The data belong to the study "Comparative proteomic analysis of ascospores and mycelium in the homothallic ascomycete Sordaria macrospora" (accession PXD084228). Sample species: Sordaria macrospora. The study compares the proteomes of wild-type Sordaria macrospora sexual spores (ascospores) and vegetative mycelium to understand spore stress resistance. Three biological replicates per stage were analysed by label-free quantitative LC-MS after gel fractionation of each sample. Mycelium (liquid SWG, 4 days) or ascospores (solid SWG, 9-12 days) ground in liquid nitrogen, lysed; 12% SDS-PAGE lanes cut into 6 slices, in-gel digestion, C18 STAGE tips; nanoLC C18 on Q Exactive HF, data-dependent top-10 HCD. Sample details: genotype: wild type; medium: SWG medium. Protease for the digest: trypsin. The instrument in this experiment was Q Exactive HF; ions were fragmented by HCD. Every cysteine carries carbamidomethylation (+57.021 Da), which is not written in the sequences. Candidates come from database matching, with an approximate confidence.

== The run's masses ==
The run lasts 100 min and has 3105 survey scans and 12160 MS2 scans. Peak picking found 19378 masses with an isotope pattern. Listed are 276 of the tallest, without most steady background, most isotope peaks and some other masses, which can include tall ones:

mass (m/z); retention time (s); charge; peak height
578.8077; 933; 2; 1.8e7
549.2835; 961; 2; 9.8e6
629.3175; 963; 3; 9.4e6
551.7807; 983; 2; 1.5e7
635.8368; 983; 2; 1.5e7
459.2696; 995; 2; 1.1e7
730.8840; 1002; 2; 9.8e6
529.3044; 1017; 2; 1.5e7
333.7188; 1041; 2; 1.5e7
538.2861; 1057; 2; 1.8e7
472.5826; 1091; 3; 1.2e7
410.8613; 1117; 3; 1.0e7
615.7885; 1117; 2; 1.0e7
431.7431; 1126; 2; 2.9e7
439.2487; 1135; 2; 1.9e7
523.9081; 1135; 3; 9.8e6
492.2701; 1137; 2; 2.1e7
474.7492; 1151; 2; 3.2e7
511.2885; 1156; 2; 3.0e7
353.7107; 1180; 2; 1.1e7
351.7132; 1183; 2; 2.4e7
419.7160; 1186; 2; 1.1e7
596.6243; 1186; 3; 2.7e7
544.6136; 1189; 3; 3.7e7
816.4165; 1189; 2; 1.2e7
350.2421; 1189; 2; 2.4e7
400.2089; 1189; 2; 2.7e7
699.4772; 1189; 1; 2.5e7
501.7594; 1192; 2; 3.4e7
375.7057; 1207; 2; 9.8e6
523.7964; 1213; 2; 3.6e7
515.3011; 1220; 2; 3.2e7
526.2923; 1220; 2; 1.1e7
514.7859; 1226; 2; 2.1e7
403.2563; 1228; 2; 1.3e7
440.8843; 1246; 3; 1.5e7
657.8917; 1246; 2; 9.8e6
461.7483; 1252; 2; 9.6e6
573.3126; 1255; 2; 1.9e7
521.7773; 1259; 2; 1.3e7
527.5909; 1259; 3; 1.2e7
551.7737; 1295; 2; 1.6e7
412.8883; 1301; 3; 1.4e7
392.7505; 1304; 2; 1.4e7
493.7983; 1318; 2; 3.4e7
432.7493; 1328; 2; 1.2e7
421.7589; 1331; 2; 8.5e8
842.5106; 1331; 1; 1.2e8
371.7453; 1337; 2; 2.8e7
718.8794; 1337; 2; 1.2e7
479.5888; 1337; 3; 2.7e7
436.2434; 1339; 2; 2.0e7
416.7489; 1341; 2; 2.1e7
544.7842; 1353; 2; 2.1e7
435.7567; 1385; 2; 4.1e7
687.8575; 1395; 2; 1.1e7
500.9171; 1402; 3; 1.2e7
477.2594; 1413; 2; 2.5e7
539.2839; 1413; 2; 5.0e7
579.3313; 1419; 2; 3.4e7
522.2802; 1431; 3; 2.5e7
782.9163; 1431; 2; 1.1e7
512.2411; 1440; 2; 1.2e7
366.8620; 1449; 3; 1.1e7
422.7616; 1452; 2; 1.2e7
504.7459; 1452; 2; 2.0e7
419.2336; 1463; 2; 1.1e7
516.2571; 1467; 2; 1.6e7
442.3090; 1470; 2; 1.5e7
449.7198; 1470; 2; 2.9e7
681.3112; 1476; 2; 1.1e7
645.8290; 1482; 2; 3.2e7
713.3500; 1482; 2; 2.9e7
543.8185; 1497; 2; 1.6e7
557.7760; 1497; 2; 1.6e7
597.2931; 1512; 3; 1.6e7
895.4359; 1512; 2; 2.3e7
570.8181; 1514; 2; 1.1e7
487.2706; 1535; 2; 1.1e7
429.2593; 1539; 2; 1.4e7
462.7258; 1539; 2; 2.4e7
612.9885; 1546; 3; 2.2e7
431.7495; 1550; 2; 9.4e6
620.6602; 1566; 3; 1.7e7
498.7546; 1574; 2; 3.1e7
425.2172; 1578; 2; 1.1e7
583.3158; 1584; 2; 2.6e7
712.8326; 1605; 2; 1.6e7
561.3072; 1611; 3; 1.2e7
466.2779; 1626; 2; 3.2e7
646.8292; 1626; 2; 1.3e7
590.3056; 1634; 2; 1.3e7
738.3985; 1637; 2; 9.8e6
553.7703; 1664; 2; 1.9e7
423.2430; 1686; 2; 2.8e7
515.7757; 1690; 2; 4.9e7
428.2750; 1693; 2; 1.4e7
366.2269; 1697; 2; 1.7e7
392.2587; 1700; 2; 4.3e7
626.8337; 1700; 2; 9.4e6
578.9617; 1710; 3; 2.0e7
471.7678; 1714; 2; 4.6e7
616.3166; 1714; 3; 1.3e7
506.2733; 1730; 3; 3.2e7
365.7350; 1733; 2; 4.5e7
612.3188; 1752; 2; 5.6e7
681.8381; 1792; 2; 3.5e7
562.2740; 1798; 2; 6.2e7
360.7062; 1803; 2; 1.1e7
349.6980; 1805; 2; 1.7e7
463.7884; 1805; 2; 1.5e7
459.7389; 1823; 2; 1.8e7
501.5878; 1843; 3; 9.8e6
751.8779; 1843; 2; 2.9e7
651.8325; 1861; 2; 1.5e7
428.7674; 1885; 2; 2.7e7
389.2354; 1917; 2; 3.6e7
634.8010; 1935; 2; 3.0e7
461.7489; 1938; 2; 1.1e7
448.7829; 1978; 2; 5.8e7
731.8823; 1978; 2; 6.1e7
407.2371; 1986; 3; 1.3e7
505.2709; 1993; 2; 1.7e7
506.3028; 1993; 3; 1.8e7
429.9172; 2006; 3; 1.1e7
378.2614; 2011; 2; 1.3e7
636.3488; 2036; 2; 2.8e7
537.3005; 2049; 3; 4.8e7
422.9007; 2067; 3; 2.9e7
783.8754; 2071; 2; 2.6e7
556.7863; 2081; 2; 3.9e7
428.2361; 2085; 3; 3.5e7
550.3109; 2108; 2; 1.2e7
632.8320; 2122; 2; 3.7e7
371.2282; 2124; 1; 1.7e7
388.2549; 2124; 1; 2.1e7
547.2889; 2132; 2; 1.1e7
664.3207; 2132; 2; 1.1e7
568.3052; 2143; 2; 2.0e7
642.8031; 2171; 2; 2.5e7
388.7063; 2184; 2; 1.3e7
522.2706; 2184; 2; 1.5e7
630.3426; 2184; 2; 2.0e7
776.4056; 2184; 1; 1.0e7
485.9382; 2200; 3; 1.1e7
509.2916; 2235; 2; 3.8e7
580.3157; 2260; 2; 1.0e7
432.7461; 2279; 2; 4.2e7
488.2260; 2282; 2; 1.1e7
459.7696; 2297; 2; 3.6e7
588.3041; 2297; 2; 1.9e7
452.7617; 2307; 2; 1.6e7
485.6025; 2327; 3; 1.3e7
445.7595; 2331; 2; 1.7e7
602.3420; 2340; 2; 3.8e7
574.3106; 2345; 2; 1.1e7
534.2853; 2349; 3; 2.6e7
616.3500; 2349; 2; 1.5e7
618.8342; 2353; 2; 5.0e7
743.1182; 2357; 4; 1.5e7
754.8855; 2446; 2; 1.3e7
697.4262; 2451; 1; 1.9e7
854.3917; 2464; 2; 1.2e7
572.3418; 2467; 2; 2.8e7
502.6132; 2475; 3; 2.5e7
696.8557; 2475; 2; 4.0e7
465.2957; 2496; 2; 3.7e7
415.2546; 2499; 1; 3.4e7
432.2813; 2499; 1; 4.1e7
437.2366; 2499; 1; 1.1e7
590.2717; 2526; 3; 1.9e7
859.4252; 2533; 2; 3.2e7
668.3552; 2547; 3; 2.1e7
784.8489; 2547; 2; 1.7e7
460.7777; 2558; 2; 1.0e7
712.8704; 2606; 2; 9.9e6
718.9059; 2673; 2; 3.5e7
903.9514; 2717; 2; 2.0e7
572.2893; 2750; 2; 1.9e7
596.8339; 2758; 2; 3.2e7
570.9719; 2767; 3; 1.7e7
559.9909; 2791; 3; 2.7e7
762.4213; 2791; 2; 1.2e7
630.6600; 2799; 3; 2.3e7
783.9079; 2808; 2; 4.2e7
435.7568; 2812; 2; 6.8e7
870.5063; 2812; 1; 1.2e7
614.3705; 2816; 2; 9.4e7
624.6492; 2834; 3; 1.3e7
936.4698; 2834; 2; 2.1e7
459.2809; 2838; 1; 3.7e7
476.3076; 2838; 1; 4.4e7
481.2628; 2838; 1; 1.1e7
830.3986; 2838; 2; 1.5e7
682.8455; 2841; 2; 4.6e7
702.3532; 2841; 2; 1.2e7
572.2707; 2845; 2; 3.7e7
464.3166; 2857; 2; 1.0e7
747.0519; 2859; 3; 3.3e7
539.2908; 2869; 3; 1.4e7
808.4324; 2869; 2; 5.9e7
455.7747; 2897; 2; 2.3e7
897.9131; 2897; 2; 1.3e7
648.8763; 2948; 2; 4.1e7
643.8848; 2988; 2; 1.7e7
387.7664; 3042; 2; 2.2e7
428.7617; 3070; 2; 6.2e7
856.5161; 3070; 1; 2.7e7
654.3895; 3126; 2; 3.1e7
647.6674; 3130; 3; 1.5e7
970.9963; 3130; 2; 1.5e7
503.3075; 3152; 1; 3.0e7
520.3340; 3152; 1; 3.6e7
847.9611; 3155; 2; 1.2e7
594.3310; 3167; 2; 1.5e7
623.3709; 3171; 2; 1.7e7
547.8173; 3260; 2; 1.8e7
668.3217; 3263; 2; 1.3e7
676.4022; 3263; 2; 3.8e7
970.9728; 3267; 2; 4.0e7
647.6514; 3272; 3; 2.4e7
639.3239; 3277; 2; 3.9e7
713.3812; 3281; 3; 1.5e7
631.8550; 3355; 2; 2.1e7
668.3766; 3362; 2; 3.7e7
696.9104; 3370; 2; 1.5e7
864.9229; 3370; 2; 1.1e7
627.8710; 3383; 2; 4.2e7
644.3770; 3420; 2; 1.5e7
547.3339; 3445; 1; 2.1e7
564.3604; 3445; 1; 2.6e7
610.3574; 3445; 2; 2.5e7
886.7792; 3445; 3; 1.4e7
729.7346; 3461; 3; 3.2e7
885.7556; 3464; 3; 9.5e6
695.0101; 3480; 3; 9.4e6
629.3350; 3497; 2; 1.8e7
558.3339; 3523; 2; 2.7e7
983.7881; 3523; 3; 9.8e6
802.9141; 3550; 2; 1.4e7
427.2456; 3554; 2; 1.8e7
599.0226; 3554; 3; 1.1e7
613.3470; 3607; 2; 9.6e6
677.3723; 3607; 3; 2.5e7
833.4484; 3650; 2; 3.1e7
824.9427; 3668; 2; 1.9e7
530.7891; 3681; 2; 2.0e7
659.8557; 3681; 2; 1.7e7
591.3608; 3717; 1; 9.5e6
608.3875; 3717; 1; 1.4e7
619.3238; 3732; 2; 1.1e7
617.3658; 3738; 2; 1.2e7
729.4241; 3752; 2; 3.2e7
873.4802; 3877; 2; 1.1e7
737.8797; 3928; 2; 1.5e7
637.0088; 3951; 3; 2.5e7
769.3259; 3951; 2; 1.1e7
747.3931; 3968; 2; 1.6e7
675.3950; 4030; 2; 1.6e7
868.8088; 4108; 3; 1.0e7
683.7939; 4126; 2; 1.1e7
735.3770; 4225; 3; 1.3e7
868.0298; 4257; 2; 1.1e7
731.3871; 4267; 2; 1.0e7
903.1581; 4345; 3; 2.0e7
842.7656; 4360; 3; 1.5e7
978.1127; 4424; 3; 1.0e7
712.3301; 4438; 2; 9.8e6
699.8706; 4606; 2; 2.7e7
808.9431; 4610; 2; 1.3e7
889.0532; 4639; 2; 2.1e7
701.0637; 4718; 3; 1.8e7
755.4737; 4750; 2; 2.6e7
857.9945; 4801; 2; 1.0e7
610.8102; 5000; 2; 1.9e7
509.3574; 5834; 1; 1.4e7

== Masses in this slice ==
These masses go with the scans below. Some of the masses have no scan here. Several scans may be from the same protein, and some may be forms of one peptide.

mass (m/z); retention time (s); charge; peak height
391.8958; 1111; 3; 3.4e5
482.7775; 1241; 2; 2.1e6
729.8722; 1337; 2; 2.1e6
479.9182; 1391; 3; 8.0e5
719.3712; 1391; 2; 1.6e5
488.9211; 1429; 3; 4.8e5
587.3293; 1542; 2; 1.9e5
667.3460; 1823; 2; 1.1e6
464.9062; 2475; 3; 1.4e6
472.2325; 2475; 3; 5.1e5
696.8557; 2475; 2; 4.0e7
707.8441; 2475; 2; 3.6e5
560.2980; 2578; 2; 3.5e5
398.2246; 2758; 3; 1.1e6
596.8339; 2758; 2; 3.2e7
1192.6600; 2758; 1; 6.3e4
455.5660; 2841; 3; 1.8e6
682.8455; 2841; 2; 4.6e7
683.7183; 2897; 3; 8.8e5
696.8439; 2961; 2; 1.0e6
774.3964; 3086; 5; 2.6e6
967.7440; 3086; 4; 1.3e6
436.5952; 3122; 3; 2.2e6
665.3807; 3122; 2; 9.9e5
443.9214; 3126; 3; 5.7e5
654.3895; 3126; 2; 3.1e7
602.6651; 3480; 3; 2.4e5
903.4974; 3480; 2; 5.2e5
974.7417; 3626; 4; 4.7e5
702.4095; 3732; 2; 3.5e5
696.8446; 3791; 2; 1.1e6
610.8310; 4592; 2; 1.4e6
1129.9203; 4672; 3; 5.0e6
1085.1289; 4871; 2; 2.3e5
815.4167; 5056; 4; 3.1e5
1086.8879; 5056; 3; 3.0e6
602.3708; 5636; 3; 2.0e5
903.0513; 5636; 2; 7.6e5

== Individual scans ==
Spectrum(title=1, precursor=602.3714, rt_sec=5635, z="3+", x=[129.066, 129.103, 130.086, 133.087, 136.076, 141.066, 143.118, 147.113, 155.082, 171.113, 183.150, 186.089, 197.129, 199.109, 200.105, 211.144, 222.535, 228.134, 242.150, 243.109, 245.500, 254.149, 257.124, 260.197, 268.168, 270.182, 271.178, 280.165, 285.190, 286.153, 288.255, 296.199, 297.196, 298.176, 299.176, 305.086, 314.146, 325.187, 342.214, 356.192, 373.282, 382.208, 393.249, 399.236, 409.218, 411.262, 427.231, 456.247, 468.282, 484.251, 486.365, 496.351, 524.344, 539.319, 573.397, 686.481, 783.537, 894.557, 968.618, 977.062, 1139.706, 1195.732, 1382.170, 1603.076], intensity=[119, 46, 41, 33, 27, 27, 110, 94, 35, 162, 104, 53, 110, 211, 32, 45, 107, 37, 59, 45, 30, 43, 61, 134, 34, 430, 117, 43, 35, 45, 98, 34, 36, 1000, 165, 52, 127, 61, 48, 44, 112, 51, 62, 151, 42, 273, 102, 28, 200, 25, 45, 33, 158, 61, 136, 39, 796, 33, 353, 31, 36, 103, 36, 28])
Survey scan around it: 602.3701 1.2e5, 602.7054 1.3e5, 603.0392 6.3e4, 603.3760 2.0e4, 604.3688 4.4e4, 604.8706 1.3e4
Matched peaks: 147.113 y1, 260.197 y2, 373.282 y3, 486.365 y4, 573.397 y5, 686.481 y6, 783.537 y7, 968.618 y9, 1195.732 y12, 199.109 b2, 298.176 b3, 411.262 b4, 468.282 b5, 539.319 b6, 129.103 y1-H2O, 130.086 y1-NH3, 894.557 y8-NH3, 280.165 b3-H2O, 393.249 b4-H2O, 171.113 a2, 270.182 a3, 129.066 int GA, 183.150 int PL-CO, 186.089 int GQ, 200.105 int GAA, 211.144 int PL, 228.134 int GGI, 242.150 int LGA, 257.124 int GAAG, 356.192 int GIGQ, 524.344 int PLSLL
Candidates, best first: {"[Formyl]-VAVLGAAGGIGQPLSLLLK": "probable, 85%"}
Protein: Malate dehydrogenase (SMACR_08400, A0A8S8ZBS2)

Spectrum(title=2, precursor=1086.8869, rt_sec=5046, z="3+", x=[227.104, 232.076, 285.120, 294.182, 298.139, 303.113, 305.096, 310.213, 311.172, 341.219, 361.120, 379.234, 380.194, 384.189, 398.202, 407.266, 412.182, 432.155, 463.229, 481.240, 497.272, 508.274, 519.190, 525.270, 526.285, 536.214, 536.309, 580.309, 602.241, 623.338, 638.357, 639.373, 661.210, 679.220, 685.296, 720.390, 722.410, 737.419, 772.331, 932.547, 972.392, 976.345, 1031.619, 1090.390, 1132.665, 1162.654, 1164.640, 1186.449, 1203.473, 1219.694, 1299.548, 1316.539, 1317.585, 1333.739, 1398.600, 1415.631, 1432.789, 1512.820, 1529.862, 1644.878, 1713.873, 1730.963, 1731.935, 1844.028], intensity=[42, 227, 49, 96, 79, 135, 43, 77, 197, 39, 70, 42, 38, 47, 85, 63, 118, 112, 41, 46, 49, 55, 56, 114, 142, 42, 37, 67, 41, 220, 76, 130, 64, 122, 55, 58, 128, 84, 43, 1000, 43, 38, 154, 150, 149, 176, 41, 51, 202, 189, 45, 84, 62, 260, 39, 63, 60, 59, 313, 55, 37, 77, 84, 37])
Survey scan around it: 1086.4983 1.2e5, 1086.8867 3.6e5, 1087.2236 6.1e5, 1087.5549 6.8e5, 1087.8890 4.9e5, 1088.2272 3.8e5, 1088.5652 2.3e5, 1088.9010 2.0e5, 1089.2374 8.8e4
Matched peaks: 294.182 y2, 407.266 y3, 536.309 y4, 623.338 y5, 722.410 y6, 932.547 y8, 1031.619 y9, 1132.665 y10, 1219.694 y11, 1333.739 y12, 1529.862 y14, 1844.028 y17, 232.076 b2, 303.113 b3, 432.155 b4, 519.190 b5, 679.220 b6, 976.345 b9, 1090.390 b10, 1203.473 b11, 1415.631 b13, 1512.820 y14-NH3, 661.210 b6-H2O, 1186.449 b11-NH3, 1299.548 b12-NH3, 1398.600 b13-NH3, 227.104 int PE, 298.139 int PEA, 310.213 int VPI, 311.172 int NPV, 341.219 int NIL, 361.120 int CAE, 398.202 int SNPV, 412.182 int PEAN, 525.270 int PEANI, 526.285 int PIVSE, 638.357 int PEANIL, 639.373 int PIVSEI
Candidates, best first: {"ACAESCPEANILVISNPVNSTVPIVSEIFK": "secure, 99%"}
Protein: Malate dehydrogenase (SMACR_08400, A0A8S8ZBS2)

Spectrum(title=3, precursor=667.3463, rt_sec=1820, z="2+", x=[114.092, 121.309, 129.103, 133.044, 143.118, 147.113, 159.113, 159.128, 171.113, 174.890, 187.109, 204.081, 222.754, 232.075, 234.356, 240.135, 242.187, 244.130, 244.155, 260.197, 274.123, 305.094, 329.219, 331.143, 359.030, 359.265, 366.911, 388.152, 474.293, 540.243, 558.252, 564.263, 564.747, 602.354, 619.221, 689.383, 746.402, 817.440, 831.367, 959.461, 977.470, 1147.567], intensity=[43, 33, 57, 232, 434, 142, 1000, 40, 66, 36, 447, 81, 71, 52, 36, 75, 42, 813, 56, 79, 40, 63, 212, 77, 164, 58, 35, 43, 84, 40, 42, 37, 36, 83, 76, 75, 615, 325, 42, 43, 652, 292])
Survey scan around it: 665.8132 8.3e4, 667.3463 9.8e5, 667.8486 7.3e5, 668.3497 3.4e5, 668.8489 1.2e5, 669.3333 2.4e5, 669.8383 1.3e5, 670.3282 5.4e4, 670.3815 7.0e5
Matched peaks: 147.113 y1, 260.197 y2, 359.265 y3, 474.293 y4, 602.354 y6, 689.383 y7, 746.402 y8, 817.440 y9, 977.470 y10, 1147.567 y12, 187.109 b2, 244.130 b3, 129.103 y1-H2O, 242.187 y2-H2O, 959.461 y10-H2O, 159.113 a2, 143.118 int GI-CO, 171.113 int GI, 204.081 int CA-CO, 232.075 int CA, 274.123 int IC, 331.143 int GIC, 133.044 Imm-C(cam)
Candidates, best first: {"SVGICAGSGADVLK": "secure, 99%"}
Protein: Uncharacterized protein (SMACR_06411, A0A8S8ZEP7)

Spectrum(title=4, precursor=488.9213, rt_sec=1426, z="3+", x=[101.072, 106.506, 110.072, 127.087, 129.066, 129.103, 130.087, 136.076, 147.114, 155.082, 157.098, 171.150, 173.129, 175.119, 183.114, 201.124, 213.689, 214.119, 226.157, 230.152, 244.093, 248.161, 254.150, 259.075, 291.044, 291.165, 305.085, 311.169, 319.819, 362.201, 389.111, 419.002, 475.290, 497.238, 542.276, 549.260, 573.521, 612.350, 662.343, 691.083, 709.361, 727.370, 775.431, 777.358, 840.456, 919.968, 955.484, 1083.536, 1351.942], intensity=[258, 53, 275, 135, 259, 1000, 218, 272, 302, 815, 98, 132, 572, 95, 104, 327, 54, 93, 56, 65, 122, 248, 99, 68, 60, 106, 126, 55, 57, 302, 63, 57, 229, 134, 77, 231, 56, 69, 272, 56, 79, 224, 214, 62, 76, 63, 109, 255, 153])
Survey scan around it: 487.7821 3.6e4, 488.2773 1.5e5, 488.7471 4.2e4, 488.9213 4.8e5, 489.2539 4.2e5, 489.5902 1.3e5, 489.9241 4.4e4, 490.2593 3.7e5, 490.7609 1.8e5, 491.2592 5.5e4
Matched peaks: 147.114 y1, 248.161 y2, 362.201 y3, 475.290 y4, 612.350 y5, 727.370 y6, 840.456 y7, 955.484 y8, 1083.536 y10, 542.276 y10++, 129.066 b2, 129.103 y1-H2O, 130.087 y1-NH3, 230.152 y2-H2O, 709.361 y6-H2O, 101.072 a2, 214.119 int GVG, 244.093 int GAD, 254.150 int PGV, 311.169 int PGVG, 497.238 int PGVGAD, 110.072 Imm-H
Candidates, best first: {"GAPGVGADLS[Formyl]HINTK": "probable, 90%"}
Protein: Malate dehydrogenase (SMACR_08400, A0A8S8ZBS2)

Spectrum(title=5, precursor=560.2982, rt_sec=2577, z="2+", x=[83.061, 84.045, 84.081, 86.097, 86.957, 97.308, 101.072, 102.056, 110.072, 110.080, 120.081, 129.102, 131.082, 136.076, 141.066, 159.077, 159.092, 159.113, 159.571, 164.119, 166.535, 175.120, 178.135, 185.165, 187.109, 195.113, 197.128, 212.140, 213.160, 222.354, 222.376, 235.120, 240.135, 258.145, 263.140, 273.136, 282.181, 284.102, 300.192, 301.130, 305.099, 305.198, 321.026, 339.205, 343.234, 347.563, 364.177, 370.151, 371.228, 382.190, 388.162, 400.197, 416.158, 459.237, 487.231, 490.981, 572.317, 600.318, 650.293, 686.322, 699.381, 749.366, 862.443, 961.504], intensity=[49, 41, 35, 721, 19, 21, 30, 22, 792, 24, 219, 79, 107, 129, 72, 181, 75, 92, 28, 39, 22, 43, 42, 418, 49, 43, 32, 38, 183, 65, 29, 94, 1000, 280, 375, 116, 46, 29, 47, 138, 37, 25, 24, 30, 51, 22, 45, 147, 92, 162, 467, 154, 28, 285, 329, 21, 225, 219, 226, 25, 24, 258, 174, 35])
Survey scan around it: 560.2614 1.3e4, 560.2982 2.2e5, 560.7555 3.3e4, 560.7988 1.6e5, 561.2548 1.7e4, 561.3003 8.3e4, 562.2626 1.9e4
Matched peaks: 263.140 y2, 400.197 y3, 650.293 y5, 749.366 y6, 862.443 y7, 961.504 y8, 159.077 b2, 258.145 b3, 371.228 b4, 382.190 y3-H2O, 141.066 b2-H2O, 240.135 b3-H2O, 131.082 a2, 343.234 a4, 159.113 int SV-CO, 185.165 int VI-CO, 187.109 int SV, 213.160 int VI, 235.120 int HP, 273.136 int YH-CO, 282.181 int SVI-H2O, 300.192 int SVI, 301.130 int YH, 370.151 int SYH-H2O, 388.162 int SYH, 487.231 int VSYH, 86.097 Imm-L/I, 110.072 Imm-H, 120.081 Imm-F, 136.076 Imm-Y
Candidates, best first: {"ASVIVSYHPF": "secure, 99%"}
Protein: Uncharacterized protein (SMACR_06411, A0A8S8ZEP7)

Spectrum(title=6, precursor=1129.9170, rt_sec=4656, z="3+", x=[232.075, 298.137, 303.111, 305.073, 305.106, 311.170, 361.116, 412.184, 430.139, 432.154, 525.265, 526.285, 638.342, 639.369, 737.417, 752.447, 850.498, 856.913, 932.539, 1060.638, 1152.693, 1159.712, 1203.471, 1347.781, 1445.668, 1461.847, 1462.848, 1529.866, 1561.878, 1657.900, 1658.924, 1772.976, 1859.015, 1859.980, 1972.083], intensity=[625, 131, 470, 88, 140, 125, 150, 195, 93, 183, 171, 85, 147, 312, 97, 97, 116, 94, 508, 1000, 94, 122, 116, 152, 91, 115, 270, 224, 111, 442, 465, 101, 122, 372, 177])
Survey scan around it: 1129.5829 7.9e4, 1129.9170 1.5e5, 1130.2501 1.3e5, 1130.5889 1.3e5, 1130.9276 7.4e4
Against scan 2, this peptide measures about 129.09 Da heavier. The peaks in common include scan 2's b2, b3, b4 and b11. Moved by the same mass: scan 2's y14 to 1658.924 (y15 here).
Matched peaks: 850.498 y7, 1060.638 y9, 1159.712 y10, 1347.781 y12, 1561.878 y14, 1658.924 y15, 1772.976 y16, 232.075 b2, 303.111 b3, 432.154 b4, 1203.471 b11, 298.137 int PEA, 311.170 int NPV, 361.116 int CAE, 412.184 int PEAN, 525.265 int PEANI, 526.285 int PIVSE, 639.369 int PIVSEI
Candidates, best first: {"ACAESCPEANILVISNPVN[Deamidated]STVPIVSEIFKK": "favoured, 80%"}
Protein: Malate dehydrogenase (SMACR_08400, A0A8S8ZBS2), if the peptide is right

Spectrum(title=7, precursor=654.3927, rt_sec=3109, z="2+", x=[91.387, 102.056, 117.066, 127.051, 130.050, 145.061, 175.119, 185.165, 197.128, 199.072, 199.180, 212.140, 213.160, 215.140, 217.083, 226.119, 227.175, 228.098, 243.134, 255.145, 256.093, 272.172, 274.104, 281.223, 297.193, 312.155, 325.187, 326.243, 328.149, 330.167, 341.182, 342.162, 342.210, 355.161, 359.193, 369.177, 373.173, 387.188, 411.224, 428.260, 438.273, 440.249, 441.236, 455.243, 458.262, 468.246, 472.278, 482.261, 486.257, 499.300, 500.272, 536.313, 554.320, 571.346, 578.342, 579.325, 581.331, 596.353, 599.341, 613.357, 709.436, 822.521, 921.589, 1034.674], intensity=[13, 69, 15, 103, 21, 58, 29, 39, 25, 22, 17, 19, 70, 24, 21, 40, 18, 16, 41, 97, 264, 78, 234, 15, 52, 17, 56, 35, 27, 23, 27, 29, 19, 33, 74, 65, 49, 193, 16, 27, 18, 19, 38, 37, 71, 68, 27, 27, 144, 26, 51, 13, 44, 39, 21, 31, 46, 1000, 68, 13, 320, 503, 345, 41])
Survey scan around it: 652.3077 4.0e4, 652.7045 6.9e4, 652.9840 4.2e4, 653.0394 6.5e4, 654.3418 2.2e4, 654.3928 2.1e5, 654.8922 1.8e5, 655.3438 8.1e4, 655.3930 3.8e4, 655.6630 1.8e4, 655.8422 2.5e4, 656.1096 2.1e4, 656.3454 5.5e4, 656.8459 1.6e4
Matched peaks: 175.119 y1, 272.172 y2, 428.260 y4, 499.300 y5, 596.353 y6, 709.436 y7, 822.521 y8, 921.589 y9, 1034.674 y10, 145.061 b2, 274.104 b3, 387.188 b4, 486.257 b5, 599.341 b6, 255.145 y2-NH3, 579.325 y6-NH3, 127.051 b2-H2O, 256.093 b3-H2O, 369.177 b4-H2O, 468.246 b5-H2O, 581.331 b6-H2O, 117.066 a2, 359.193 a4, 458.262 a5, 571.346 a6, 185.165 int IV-CO, 197.128 int VP, 199.072 int SE-H2O, 199.180 int LI-CO, 213.160 int IV, 215.140 int EI-CO, 217.083 int SE, 226.119 int PAG, 227.175 int LI, 243.134 int EI, 312.155 int SEI-H2O, 325.187 int PAGV, 326.243 int IVL, 330.167 int SEI, 102.056 Imm-E
Candidates, best first: {"GSEIVLIPAGVPR": "secure, 99%"}
Protein: Malate dehydrogenase (SMACR_08400, A0A8S8ZBS2)

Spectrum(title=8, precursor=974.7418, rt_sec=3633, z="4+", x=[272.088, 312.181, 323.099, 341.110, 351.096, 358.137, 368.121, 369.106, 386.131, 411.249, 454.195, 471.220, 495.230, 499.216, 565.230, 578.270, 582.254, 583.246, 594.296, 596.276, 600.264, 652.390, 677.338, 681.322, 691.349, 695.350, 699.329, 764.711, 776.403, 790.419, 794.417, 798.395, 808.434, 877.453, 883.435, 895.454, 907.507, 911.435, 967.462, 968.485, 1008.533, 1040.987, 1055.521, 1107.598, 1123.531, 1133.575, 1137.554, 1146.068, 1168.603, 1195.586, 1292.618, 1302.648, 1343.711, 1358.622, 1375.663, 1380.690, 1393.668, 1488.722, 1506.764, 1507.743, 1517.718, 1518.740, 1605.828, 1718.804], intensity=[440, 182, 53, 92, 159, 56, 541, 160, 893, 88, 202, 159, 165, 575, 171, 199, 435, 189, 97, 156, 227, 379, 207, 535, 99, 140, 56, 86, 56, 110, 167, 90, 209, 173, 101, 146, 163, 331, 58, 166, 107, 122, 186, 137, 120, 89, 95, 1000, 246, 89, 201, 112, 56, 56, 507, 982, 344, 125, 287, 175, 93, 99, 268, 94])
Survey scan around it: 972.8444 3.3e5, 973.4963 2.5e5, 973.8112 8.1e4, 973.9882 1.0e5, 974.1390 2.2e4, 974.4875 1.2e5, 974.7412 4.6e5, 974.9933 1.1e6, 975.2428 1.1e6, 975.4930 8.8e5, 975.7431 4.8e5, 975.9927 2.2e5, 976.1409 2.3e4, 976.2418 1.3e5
Matched peaks: 312.181 y2, 411.249 y3, 652.390 y5, 968.485 y8, 1055.521 y9, 1168.603 y10, 1380.690 y12, 1517.718 y13, 1718.804 y15, 967.462 y17++, 1040.987 y18++, 1146.068 y20++, 1195.586 y21++, 1302.648 y23++, 272.088 b2, 386.131 b3, 499.216 b4, 600.264 b5, 699.329 b6, 798.395 b7, 1292.618 b13, 1393.668 b14, 1506.764 b15, 1605.828 b16, 1137.554 y20-NH3++, 368.121 b3-H2O, 369.106 b3-NH3, 582.254 b5-H2O, 583.246 b5-NH3, 681.322 b6-H2O, 1375.663 b14-H2O, 1488.722 b15-H2O, 794.417 b16-H2O++, 358.137 a3, 471.220 a4
Candidates, best first: {"[Formyl]-NENITVVGGHSGVTIVPLFSQSNHPDLSSNDQLVHR": "favoured, 70%"}
Protein: Malate dehydrogenase (SMACR_08400, A0A8S8ZBS2), if the peptide is right

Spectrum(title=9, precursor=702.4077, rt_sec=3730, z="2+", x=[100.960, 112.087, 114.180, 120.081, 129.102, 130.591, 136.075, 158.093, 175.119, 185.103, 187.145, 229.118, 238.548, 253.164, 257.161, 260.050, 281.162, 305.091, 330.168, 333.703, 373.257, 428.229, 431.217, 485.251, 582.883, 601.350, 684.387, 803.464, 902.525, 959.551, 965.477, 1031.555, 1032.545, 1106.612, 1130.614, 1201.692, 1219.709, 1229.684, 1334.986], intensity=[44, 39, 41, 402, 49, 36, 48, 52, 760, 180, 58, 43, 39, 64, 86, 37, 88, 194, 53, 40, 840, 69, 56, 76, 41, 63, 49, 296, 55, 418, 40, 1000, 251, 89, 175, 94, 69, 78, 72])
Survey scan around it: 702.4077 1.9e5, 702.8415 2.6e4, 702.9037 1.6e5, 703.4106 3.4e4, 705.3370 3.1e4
Matched peaks: 175.119 y1, 373.257 y3, 803.464 y7, 902.525 y8, 959.551 y9, 1106.612 y10, 1219.709 y11, 185.103 b1, 601.350 b5, 1031.555 b9, 1130.614 b10, 1229.684 b11, 158.093 y1-NH3, 257.161 y2-NH3, 1201.692 y11-H2O, 281.162 b2-NH3, 428.229 b3-NH3, 485.251 b4-NH3, 684.387 b6-H2O, 229.118 int LD, 330.168 int TLD, 431.217 int TTLD, 112.087 Imm-R-NH3, 120.081 Imm-F
Candidates, best first: {"[Formyl]-RLFGVTTLDVVR": "probable, 90%"}
Protein: Malate dehydrogenase (SMACR_08400, A0A8S8ZBS2)

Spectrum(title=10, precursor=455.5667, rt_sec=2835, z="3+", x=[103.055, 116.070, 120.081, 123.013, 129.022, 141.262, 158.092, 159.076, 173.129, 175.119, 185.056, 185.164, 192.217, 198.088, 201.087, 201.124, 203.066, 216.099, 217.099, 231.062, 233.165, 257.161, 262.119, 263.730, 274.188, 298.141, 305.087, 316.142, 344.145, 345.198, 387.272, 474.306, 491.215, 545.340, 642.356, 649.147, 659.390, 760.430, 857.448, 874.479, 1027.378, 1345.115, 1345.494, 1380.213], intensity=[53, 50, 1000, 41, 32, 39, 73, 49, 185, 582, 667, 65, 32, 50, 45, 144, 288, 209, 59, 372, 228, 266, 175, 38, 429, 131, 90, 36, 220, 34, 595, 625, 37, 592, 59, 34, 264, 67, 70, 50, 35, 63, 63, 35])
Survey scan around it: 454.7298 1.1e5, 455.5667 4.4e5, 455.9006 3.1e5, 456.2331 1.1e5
Matched peaks: 175.119 y1, 274.188 y2, 387.272 y3, 474.306 y4, 545.340 y5, 659.390 y6, 760.430 y7, 874.479 y8, 231.062 b2, 344.145 b3, 491.215 b4, 158.092 y1-NH3, 257.161 y2-NH3, 642.356 y6-NH3, 857.448 y8-NH3, 203.066 a2, 159.076 int AS, 173.129 int SI-CO, 198.088 int NT-H2O, 201.124 int SI, 216.099 int NT, 262.119 int FN, 120.081 Imm-F
Candidates, best first: {"DDLFNTNASIVR": "secure, 99%"}
Protein: Malate dehydrogenase (SMACR_08400, A0A8S8ZBS2)

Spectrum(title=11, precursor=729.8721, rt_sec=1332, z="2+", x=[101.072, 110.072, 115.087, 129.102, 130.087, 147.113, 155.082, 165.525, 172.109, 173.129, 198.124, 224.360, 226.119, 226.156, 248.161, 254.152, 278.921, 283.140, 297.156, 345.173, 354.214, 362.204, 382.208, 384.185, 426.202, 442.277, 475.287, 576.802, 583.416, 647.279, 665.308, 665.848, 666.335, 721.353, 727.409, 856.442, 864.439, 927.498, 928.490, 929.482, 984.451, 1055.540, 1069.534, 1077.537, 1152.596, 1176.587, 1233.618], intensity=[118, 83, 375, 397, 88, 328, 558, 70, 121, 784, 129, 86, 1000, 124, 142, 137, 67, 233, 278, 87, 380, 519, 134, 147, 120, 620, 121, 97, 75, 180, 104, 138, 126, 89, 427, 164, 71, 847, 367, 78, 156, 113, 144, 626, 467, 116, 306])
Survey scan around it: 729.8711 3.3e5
Relative to scan 4, the neutral mass is about 6.01 Da lighter. Shared peaks include that scan's y1, y2, y3 and y4. Moved by the same mass: that scan's y10 to 1077.537.
Matched peaks: 147.113 y1, 248.161 y2, 362.204 y3, 475.287 y4, 1077.537 y10, 1176.587 y11, 1233.618 y12, 665.848 y13++, 226.119 b3, 283.140 b4, 382.208 b5, 647.279 b8, 984.451 b11, 129.102 y1-H2O, 130.087 y1-NH3, 345.173 y3-NH3, 101.072 a2, 198.124 a3, 354.214 a5, 721.353 precursor-NH3++, 254.152 int PGV, 110.072 Imm-H
Candidates, best first: {"GAPGVGADLSHINTK + a sodium ion in place of a proton (+21.982 Da) (site open)": "probable, 90%"}
Protein: Malate dehydrogenase (SMACR_08400, A0A8S8ZBS2)

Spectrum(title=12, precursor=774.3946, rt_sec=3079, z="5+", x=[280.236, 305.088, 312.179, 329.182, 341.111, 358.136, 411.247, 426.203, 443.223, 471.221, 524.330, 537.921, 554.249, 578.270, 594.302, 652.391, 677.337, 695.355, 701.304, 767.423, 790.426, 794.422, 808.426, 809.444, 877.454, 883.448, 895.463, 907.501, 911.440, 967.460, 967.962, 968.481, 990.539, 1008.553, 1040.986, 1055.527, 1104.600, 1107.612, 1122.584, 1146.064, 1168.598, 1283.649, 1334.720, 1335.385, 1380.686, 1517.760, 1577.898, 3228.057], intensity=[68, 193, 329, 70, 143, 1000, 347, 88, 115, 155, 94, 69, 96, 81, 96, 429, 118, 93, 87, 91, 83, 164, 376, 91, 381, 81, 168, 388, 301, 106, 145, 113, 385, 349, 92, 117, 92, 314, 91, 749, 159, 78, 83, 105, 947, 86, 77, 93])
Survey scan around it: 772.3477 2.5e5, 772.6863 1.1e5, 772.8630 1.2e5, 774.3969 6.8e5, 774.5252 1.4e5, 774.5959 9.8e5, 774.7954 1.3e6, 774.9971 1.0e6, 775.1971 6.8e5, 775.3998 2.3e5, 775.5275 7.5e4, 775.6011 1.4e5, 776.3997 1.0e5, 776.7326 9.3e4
Matched peaks: 312.179 y2, 411.247 y3, 524.330 y4, 652.391 y5, 767.423 y6, 968.481 y8, 1055.527 y9, 1168.598 y10, 1283.649 y11, 1380.686 y12, 1517.760 y13, 967.460 y17++, 1040.986 y18++, 1146.064 y20++, 358.136 b3, 471.221 b4, 341.111 b3-NH3, 554.249 b5-H2O, 443.223 a4, 329.182 int NIT, 967.962 y17++ isotope
Candidates, best first: {"NENITVVGGHSGVTIVPLFSQSNHPDLSSNDQLVHR": "probable, 90%"}
Protein: Malate dehydrogenase (SMACR_08400, A0A8S8ZBS2)

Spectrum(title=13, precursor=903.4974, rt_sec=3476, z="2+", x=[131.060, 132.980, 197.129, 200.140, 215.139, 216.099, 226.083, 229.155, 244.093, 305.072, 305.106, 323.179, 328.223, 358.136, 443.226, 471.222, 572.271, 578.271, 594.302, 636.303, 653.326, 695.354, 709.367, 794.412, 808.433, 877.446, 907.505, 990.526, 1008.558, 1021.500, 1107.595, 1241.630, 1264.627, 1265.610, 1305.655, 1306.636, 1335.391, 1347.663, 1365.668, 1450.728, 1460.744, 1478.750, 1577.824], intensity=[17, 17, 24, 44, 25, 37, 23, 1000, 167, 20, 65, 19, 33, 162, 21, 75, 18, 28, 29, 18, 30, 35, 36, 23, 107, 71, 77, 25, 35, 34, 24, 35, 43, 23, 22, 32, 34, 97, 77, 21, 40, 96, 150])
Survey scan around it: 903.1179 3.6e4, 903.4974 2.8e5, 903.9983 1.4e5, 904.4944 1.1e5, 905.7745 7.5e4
Matched peaks: 229.155 y2, 328.223 y3, 244.093 b2, 358.136 b3, 471.222 b4, 572.271 b5, 1021.500 b10, 1264.627 b13, 1365.668 b14, 1478.750 b15, 1577.824 b16, 226.083 b2-H2O, 653.326 b6-H2O, 1347.663 b14-H2O, 1460.744 b15-H2O, 216.099 a2, 443.226 a4, 197.129 int VP, 215.139 int IT
Candidates, best first: {"NENITVVGGHSGVTIVPL": "secure, 99%"}
Protein: Malate dehydrogenase (SMACR_08400, A0A8S8ZBS2)

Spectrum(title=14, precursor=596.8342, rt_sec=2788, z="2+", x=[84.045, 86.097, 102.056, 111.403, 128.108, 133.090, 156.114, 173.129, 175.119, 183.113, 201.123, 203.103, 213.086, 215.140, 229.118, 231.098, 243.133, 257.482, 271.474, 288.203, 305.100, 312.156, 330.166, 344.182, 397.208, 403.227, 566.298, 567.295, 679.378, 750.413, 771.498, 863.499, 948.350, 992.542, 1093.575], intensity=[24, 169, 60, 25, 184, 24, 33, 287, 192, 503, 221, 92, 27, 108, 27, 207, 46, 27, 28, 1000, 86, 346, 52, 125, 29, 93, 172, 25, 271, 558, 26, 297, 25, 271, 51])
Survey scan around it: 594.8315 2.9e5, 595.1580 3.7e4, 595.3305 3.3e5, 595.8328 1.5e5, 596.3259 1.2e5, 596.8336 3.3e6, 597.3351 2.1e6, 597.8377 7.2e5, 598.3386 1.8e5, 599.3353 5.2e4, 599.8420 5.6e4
Matched peaks: 175.119 y1, 288.203 y2, 403.227 y3, 566.298 y4, 679.378 y5, 750.413 y6, 863.499 y7, 992.542 y8, 201.123 b2, 330.166 b3, 183.113 b2-H2O, 312.156 b3-H2O, 173.129 a2, 203.103 int TE-CO, 213.086 int TE-H2O, 215.140 int EL-CO, 229.118 int DI, 231.098 int TE, 243.133 int EL, 344.182 int TEL, 84.045 Imm-E-H2O, 86.097 Imm-L/I, 102.056 Imm-E
Candidates, best first: {"VTELALYDIR": "secure, 99%"}
Protein: Malate dehydrogenase (SMACR_08400, A0A8S8ZBS2)

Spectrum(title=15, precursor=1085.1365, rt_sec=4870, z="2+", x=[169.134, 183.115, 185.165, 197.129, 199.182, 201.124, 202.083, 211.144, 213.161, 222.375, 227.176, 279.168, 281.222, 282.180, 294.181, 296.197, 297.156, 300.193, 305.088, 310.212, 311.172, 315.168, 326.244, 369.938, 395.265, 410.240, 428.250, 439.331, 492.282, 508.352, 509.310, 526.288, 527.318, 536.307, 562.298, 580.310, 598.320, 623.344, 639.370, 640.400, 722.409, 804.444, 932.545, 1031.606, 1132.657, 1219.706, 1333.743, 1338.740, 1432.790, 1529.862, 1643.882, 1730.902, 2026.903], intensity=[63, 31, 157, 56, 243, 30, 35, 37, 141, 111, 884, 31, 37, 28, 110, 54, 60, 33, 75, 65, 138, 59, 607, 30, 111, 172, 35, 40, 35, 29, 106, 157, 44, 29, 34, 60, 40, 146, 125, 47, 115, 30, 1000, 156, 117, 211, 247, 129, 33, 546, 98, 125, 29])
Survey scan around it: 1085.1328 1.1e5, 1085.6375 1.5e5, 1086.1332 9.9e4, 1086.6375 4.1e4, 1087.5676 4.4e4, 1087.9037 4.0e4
Against scan 2, the neutral mass is about 1089.38 Da lighter. The peaks in common include that scan's y5, y6, y8, y9, y10, y11, y12 and y14. Moved by the same mass: scan 2's b13 to 326.244 (b3 here).
Matched peaks: 294.181 y2, 536.307 y4, 623.344 y5, 722.409 y6, 932.545 y8, 1031.606 y9, 1132.657 y10, 1219.706 y11, 1333.743 y12, 1432.790 y13, 1529.862 y14, 1643.882 y15, 1730.902 y16, 227.176 b2, 326.244 b3, 439.331 b4, 640.400 b6, 508.352 b5-H2O, 199.182 a2, 169.134 int PV-CO, 185.165 int LV-CO, 197.129 int PV, 201.124 int IS, 202.083 int SN, 211.144 int PI, 213.161 int LV, 282.180 int VIS-H2O, 297.156 int ISN-H2O, 300.193 int VIS, 310.212 int VPI, 311.172 int NPV, 315.168 int ISN, 526.288 int PIVSE, 598.320 int PVNSTV, 639.370 int PIVSEI
Candidates, best first: {"ILVISNPVNSTVPIVSEIFK": "secure, 99%"}
Protein: Malate dehydrogenase (SMACR_08400, A0A8S8ZBS2)

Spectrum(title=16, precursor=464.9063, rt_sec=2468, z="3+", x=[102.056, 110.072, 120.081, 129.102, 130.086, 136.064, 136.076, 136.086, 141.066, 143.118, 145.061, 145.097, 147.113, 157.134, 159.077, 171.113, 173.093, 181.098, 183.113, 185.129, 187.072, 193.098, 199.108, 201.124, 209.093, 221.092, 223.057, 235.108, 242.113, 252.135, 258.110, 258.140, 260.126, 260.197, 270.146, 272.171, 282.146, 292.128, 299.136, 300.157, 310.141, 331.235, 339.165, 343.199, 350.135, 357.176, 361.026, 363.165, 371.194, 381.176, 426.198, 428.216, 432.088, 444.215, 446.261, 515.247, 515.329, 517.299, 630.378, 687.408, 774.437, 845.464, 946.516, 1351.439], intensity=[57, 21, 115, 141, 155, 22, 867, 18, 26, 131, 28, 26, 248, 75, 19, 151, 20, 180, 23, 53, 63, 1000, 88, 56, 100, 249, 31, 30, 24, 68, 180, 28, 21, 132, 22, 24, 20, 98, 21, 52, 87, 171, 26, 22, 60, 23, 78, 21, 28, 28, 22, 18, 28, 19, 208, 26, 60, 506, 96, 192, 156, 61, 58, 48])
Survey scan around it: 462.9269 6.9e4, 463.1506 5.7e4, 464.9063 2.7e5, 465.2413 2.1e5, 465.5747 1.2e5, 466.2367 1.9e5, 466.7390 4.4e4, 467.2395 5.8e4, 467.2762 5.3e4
Matched peaks: 147.113 y1, 260.197 y2, 331.235 y3, 446.261 y4, 517.299 y5, 630.378 y6, 687.408 y7, 774.437 y8, 946.516 y10, 221.092 b2, 350.135 b3, 129.102 y1-H2O, 130.086 y1-NH3, 193.098 a2, 141.066 int AS-H2O, 143.118 int GL-CO, 145.061 int SG, 145.097 int TA-CO, 157.134 int LA-CO, 159.077 int AS, 171.113 int GL, 173.093 int TA, 181.098 int PT-H2O, 185.129 int LA, 187.072 int AD, 199.108 int PT, 242.113 int TAS-H2O, 252.135 int PTA-H2O, 258.110 int ADA, 260.126 int TAS, 270.146 int PTA, 300.157 int LAD, 357.176 int PTAS, 371.194 int LADA, 102.056 Imm-E, 136.076 Imm-Y
Candidates, best first: {"GYEPTASGLADALK": "secure, 99%"}
Protein: Malate dehydrogenase (SMACR_08400, A0A8S8ZBS2)

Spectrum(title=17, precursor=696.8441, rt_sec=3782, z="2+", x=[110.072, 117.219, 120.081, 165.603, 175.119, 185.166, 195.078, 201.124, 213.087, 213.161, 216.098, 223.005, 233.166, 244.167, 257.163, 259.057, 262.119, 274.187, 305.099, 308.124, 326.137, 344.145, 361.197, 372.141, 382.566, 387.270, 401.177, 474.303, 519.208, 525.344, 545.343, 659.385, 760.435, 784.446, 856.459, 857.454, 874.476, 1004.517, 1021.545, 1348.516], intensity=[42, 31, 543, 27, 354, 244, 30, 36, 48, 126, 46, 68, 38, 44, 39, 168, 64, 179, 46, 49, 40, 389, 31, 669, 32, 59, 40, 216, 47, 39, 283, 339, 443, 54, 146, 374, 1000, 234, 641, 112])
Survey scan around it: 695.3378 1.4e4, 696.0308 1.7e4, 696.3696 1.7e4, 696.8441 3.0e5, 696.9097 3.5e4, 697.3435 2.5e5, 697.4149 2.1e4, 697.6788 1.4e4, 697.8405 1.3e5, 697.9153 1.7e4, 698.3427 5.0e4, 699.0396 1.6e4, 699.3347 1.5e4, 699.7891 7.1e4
Compared with scan 10, this peptide measures about 28.00 Da heavier. Recurring here: scan 10's y1, y2, y3, y4, y5, y6, y7 and y8. Shifted by that mass: that scan's b2 to 259.057, b3 to 372.141, b4 to 519.208.
Matched peaks: 175.119 y1, 274.187 y2, 387.270 y3, 474.303 y4, 545.343 y5, 659.385 y6, 760.435 y7, 874.476 y8, 1021.545 y9, 259.057 b2, 372.141 b3, 519.208 b4, 257.163 y2-NH3, 856.459 y8-H2O, 857.454 y8-NH3, 1004.517 y9-NH3, 344.145 a3, 185.166 int IV-CO, 201.124 int SI, 213.161 int IV, 216.098 int NT, 262.119 int FN, 401.177 int NTNA, 120.081 Imm-F
Candidates, best first: {"[Formyl]-DDLFNTNASIVR": "probable, 85%"}
Protein: Malate dehydrogenase (SMACR_08400, A0A8S8ZBS2)

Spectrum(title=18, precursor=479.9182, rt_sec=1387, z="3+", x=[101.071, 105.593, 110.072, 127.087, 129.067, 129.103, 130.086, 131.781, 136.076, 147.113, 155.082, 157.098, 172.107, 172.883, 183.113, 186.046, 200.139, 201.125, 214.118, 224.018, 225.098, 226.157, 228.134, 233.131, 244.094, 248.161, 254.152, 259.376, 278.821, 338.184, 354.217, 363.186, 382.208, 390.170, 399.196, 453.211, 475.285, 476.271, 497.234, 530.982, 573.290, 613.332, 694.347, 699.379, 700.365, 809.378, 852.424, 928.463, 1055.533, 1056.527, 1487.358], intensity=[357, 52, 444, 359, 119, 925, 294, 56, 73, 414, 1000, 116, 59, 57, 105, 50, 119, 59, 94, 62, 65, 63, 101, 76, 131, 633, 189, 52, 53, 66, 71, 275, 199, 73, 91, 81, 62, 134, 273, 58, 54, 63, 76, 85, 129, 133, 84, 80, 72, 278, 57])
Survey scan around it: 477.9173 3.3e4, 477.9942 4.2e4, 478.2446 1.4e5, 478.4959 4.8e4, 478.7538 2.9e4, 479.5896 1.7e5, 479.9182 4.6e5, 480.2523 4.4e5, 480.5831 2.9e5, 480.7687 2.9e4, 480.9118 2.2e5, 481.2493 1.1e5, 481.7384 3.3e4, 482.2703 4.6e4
Compared with scan 11, this peptide measures about 21.00 Da lighter. Shared peaks include that scan's b5, y1 and y2. Moved by the same mass: that scan's y10 to 1056.527.
Matched peaks: 147.113 y1, 248.161 y2, 363.186 y3, 476.271 y4, 613.332 y5, 700.365 y6, 928.463 y8, 1056.527 y10, 129.067 b2, 382.208 b5, 129.103 y1-H2O, 130.086 y1-NH3, 101.071 a2, 214.118 int GVG, 228.134 int VGA, 244.094 int GAD, 254.152 int PGV, 338.184 int LSH, 453.211 int DLSH, 497.234 int PGVGAD, 110.072 Imm-H
Candidates, best first: {"GAPGVGADLSHIN[Deamidated]TK": "secure, 99%"}
Protein: Malate dehydrogenase (SMACR_08400, A0A8S8ZBS2)

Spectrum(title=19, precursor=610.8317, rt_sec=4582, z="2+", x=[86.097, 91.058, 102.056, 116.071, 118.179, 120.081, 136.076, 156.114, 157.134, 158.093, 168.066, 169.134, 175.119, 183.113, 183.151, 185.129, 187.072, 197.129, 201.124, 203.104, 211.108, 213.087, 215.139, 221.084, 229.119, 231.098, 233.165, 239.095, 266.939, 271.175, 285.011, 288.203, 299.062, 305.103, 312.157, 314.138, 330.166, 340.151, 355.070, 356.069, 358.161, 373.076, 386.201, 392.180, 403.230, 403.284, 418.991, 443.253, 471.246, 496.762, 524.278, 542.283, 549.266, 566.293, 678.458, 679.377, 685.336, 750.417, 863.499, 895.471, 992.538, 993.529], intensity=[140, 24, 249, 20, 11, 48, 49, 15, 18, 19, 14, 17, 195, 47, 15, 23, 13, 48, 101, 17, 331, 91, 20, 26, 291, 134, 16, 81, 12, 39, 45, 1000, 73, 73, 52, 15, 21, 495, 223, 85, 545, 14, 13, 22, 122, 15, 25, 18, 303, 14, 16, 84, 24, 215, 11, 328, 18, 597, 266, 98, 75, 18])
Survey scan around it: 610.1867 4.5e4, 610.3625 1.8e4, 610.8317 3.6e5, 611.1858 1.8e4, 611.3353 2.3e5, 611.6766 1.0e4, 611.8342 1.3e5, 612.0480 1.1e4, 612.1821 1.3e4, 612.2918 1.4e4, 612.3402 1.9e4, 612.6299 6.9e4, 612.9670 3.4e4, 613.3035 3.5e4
Against scan 14, the neutral mass is about 27.99 Da heavier. The peaks in common include scan 14's y1, y2, y3, y4, y5, y6, y7 and y8. Moved by the same mass: scan 14's b2 to 229.119, b3 to 358.161.
Matched peaks: 175.119 y1, 288.203 y2, 403.230 y3, 566.293 y4, 679.377 y5, 750.417 y6, 863.499 y7, 992.538 y8, 229.119 b2, 358.161 b3, 471.246 b4, 542.283 b5, 158.093 y1-NH3, 271.175 y2-NH3, 386.201 y3-NH3, 549.266 y4-NH3, 211.108 b2-H2O, 340.151 b3-H2O, 201.124 a2, 330.166 a3, 443.253 a4, 157.134 int LA-CO, 185.129 int LA, 203.104 int TE-CO, 213.087 int TE-H2O, 231.098 int TE, 392.180 int LYD, 86.097 Imm-L/I, 102.056 Imm-E, 136.076 Imm-Y
Candidates, best first: {"[Formyl]-VTELALYDIR": "probable, 90%"}
Protein: Malate dehydrogenase (SMACR_08400, A0A8S8ZBS2)

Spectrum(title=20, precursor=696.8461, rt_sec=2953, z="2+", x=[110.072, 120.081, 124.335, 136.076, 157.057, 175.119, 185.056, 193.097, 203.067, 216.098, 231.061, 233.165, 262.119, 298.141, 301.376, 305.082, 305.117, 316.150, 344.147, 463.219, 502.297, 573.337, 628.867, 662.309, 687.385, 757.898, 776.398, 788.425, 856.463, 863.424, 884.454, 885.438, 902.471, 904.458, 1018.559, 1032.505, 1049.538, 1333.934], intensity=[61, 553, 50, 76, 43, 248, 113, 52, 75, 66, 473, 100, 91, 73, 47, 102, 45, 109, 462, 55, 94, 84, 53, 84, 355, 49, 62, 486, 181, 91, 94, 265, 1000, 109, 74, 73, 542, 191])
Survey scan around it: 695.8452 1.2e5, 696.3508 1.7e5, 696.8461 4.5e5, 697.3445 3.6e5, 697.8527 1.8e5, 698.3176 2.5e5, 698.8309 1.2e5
Relative to scan 10, this peptide measures about 28.00 Da heavier. Shared peaks include that scan's b2, b3 and y1. Moved by the same mass: scan 10's y4 to 502.297, y5 to 573.337, y6 to 687.385, y7 to 788.425, y8 to 902.471.
Matched peaks: 175.119 y1, 502.297 y4, 573.337 y5, 687.385 y6, 788.425 y7, 902.471 y8, 1049.538 y9, 231.061 b2, 344.147 b3, 884.454 y8-H2O, 885.438 y8-NH3, 1032.505 y9-NH3, 203.067 a2, 316.150 a3, 216.098 int NT, 262.119 int FN, 120.081 Imm-F
Candidates, best first: {"DDLFNTNAS[Formyl]IVR": "probable, 85%"}
Protein: Malate dehydrogenase (SMACR_08400, A0A8S8ZBS2)

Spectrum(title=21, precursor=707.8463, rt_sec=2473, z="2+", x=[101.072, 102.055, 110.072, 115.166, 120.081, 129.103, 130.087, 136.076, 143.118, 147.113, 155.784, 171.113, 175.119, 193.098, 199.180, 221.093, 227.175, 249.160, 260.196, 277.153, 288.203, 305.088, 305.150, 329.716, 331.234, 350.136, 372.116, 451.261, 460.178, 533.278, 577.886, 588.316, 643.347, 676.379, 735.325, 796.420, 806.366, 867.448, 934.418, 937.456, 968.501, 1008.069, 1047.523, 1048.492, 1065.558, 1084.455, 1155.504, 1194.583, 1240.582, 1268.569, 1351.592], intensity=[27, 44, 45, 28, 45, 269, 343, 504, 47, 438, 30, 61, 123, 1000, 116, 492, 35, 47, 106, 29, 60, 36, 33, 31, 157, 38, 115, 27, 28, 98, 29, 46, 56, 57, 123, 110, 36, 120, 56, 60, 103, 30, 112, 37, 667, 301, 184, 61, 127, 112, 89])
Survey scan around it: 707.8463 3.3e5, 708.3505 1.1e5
Compared with scan 16, this peptide measures about 21.98 Da heavier. The peaks in common include scan 16's b2, b3, y1, y2 and y3. Moved by the same mass: that scan's y8 to 796.420, y10 to 968.501.
Matched peaks: 147.113 y1, 260.196 y2, 331.234 y3, 796.420 y8, 867.448 y9, 968.501 y10, 1065.558 y11, 533.278 y11++, 1194.583 y12, 221.093 b2, 350.136 b3, 1084.455 b11, 1155.504 b12, 1268.569 b13, 129.103 y1-H2O, 130.087 y1-NH3, 193.098 a2, 1240.582 a13, 143.118 int GL-CO, 171.113 int GL, 102.055 Imm-E, 136.076 Imm-Y
Candidates, best first: {"GYEPTASGLADALK plus a sodium ion in place of a proton (+21.982 Da), site not determined": "probable, 90%"}
Protein: Malate dehydrogenase (SMACR_08400, A0A8S8ZBS2)

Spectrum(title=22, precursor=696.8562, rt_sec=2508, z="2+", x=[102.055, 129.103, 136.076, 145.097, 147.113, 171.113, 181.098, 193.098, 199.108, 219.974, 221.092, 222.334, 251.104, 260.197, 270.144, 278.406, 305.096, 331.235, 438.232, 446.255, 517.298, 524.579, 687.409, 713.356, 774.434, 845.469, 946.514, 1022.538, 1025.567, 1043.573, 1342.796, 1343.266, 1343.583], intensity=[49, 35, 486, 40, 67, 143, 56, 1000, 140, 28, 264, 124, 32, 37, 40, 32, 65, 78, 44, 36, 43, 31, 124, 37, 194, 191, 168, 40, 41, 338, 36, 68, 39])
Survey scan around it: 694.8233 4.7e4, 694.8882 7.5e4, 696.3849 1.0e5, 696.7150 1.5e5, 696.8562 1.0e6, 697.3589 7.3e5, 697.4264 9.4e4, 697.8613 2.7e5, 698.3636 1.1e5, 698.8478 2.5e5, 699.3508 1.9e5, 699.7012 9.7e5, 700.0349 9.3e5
The same neutral mass as scan 16, at another charge. Shared peaks include that scan's y1, y2, y3, y4, y5, y7, y8 and y10.
Matched peaks: 147.113 y1, 260.197 y2, 331.235 y3, 446.255 y4, 517.298 y5, 687.409 y7, 774.434 y8, 845.469 y9, 946.514 y10, 1043.573 y11, 221.092 b2, 129.103 y1-H2O, 1025.567 y11-H2O, 193.098 a2, 171.113 int GL, 181.098 int PT-H2O, 199.108 int PT, 270.144 int PTA, 102.055 Imm-E, 136.076 Imm-Y
Candidates, best first: {"GYEPTASGLADALK": "secure, 99%"}
Protein: Malate dehydrogenase (SMACR_08400, A0A8S8ZBS2)

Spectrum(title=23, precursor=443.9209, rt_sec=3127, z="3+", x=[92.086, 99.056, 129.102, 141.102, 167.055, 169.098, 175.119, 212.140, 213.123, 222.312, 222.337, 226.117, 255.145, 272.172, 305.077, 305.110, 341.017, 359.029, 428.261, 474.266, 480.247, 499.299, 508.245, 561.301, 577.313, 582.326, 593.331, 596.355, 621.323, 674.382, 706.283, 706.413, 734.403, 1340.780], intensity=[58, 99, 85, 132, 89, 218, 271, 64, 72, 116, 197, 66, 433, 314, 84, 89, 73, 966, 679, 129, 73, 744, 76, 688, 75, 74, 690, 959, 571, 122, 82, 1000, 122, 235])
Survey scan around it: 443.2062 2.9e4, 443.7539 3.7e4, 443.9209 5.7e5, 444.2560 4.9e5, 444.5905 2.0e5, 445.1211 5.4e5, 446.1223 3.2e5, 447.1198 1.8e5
Against scan 7, the neutral mass is about 21.97 Da heavier. Shared peaks include that scan's y1, y2, y4, y5 and y6. Moved by the same mass: scan 7's b6 to 621.323.
Matched peaks: 175.119 y1, 272.172 y2, 428.261 y4, 499.299 y5, 596.355 y6, 621.323 b6, 734.403 b7, 255.145 y2-NH3, 593.331 a6, 706.413 a7, 141.102 int PA-CO, 169.098 int PA, 226.117 int PAG
Candidates, best first: {"GSEIVLIPAGVPR with a sodium ion in place of a proton (+21.982 Da) (unlocalised)": "probable, 90%"}
Protein: Malate dehydrogenase (SMACR_08400, A0A8S8ZBS2)

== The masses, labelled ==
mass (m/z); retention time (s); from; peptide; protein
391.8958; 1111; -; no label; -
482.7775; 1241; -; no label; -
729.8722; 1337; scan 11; GAPGVGADLSHINTK + a sodium ion in place of a proton (+21.982 Da) (site open); Malate dehydrogenase (A0A8S8ZBS2)
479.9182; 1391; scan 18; GAPGVGADLSHIN[Deamidated]TK; Malate dehydrogenase (A0A8S8ZBS2)
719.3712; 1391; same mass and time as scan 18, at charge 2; GAPGVGADLSHIN[Deamidated]TK; Malate dehydrogenase (A0A8S8ZBS2)
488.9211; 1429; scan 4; GAPGVGADLS[Formyl]HINTK; Malate dehydrogenase (A0A8S8ZBS2)
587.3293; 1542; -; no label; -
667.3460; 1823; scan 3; SVGICAGSGADVLK; Uncharacterized protein (A0A8S8ZEP7)
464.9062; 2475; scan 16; GYEPTASGLADALK; Malate dehydrogenase (A0A8S8ZBS2)
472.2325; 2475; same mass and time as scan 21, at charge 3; GYEPTASGLADALK with a sodium ion in place of a proton (+21.982 Da) (unlocalised); Malate dehydrogenase (A0A8S8ZBS2)
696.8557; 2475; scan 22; GYEPTASGLADALK; Malate dehydrogenase (A0A8S8ZBS2)
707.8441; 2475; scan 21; GYEPTASGLADALK and a sodium ion in place of a proton (+21.982 Da), position not fixed by the fragments; Malate dehydrogenase (A0A8S8ZBS2)
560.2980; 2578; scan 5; ASVIVSYHPF; Uncharacterized protein (A0A8S8ZEP7)
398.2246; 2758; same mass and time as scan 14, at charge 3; VTELALYDIR; Malate dehydrogenase (A0A8S8ZBS2)
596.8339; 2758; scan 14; VTELALYDIR; Malate dehydrogenase (A0A8S8ZBS2)
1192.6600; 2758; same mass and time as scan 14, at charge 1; VTELALYDIR; Malate dehydrogenase (A0A8S8ZBS2)
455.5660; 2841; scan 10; DDLFNTNASIVR; Malate dehydrogenase (A0A8S8ZBS2)
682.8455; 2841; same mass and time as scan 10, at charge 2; DDLFNTNASIVR; Malate dehydrogenase (A0A8S8ZBS2)
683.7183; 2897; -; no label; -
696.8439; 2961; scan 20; DDLFNTNAS[Formyl]IVR; Malate dehydrogenase (A0A8S8ZBS2)
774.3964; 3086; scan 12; NENITVVGGHSGVTIVPLFSQSNHPDLSSNDQLVHR; Malate dehydrogenase (A0A8S8ZBS2)
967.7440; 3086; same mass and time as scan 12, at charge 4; NENITVVGGHSGVTIVPLFSQSNHPDLSSNDQLVHR; Malate dehydrogenase (A0A8S8ZBS2)
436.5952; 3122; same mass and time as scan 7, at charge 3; GSEIVLIPAGVPR; Malate dehydrogenase (A0A8S8ZBS2)
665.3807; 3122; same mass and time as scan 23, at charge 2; GSEIVLIPAGVPR, carrying a sodium ion in place of a proton (+21.982 Da) at an undetermined site; Malate dehydrogenase (A0A8S8ZBS2)
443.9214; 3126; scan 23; GSEIVLIPAGVPR with a sodium ion in place of a proton (+21.982 Da) (unlocalised); Malate dehydrogenase (A0A8S8ZBS2)
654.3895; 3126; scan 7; GSEIVLIPAGVPR; Malate dehydrogenase (A0A8S8ZBS2)
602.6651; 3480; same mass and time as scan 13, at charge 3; NENITVVGGHSGVTIVPL; Malate dehydrogenase (A0A8S8ZBS2)
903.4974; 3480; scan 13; NENITVVGGHSGVTIVPL; Malate dehydrogenase (A0A8S8ZBS2)
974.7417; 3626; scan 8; [Formyl]-NENITVVGGHSGVTIVPLFSQSNHPDLSSNDQLVHR (uncertain); Malate dehydrogenase (A0A8S8ZBS2), if the peptide is right
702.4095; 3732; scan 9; [Formyl]-RLFGVTTLDVVR; Malate dehydrogenase (A0A8S8ZBS2)
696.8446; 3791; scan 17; [Formyl]-DDLFNTNASIVR; Malate dehydrogenase (A0A8S8ZBS2)
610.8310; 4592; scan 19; [Formyl]-VTELALYDIR; Malate dehydrogenase (A0A8S8ZBS2)
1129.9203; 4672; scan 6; ACAESCPEANILVISNPVN[Deamidated]STVPIVSEIFKK (uncertain); Malate dehydrogenase (A0A8S8ZBS2), if the peptide is right
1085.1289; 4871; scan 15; ILVISNPVNSTVPIVSEIFK; Malate dehydrogenase (A0A8S8ZBS2)
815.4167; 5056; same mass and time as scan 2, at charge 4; ACAESCPEANILVISNPVNSTVPIVSEIFK; Malate dehydrogenase (A0A8S8ZBS2)
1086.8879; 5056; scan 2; ACAESCPEANILVISNPVNSTVPIVSEIFK; Malate dehydrogenase (A0A8S8ZBS2)
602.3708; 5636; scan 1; [Formyl]-VAVLGAAGGIGQPLSLLLK; Malate dehydrogenase (A0A8S8ZBS2)
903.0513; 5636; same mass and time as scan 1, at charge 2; [Formyl]-VAVLGAAGGIGQPLSLLLK; Malate dehydrogenase (A0A8S8ZBS2)

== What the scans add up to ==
- Scans 1, 2, 4, 7, 9, 10, 11, 12, 13, 14, 15, 16, 17, 18, 19, 20, 21, 22 and 23: 11 peptides of Malate dehydrogenase (SMACR_08400, A0A8S8ZBS2). These scans cover residues 21-39, 44-68, 73-99, 106-117, 122-151, 160-171 and 186-221 of its 335 residues. Scans 6 and 8 may belong here too.
- Scans 3 and 5: 2 peptides of Uncharacterized protein (SMACR_06411, A0A8S8ZEP7). These scans cover residues 120-129 and 255-268 of its 356 residues.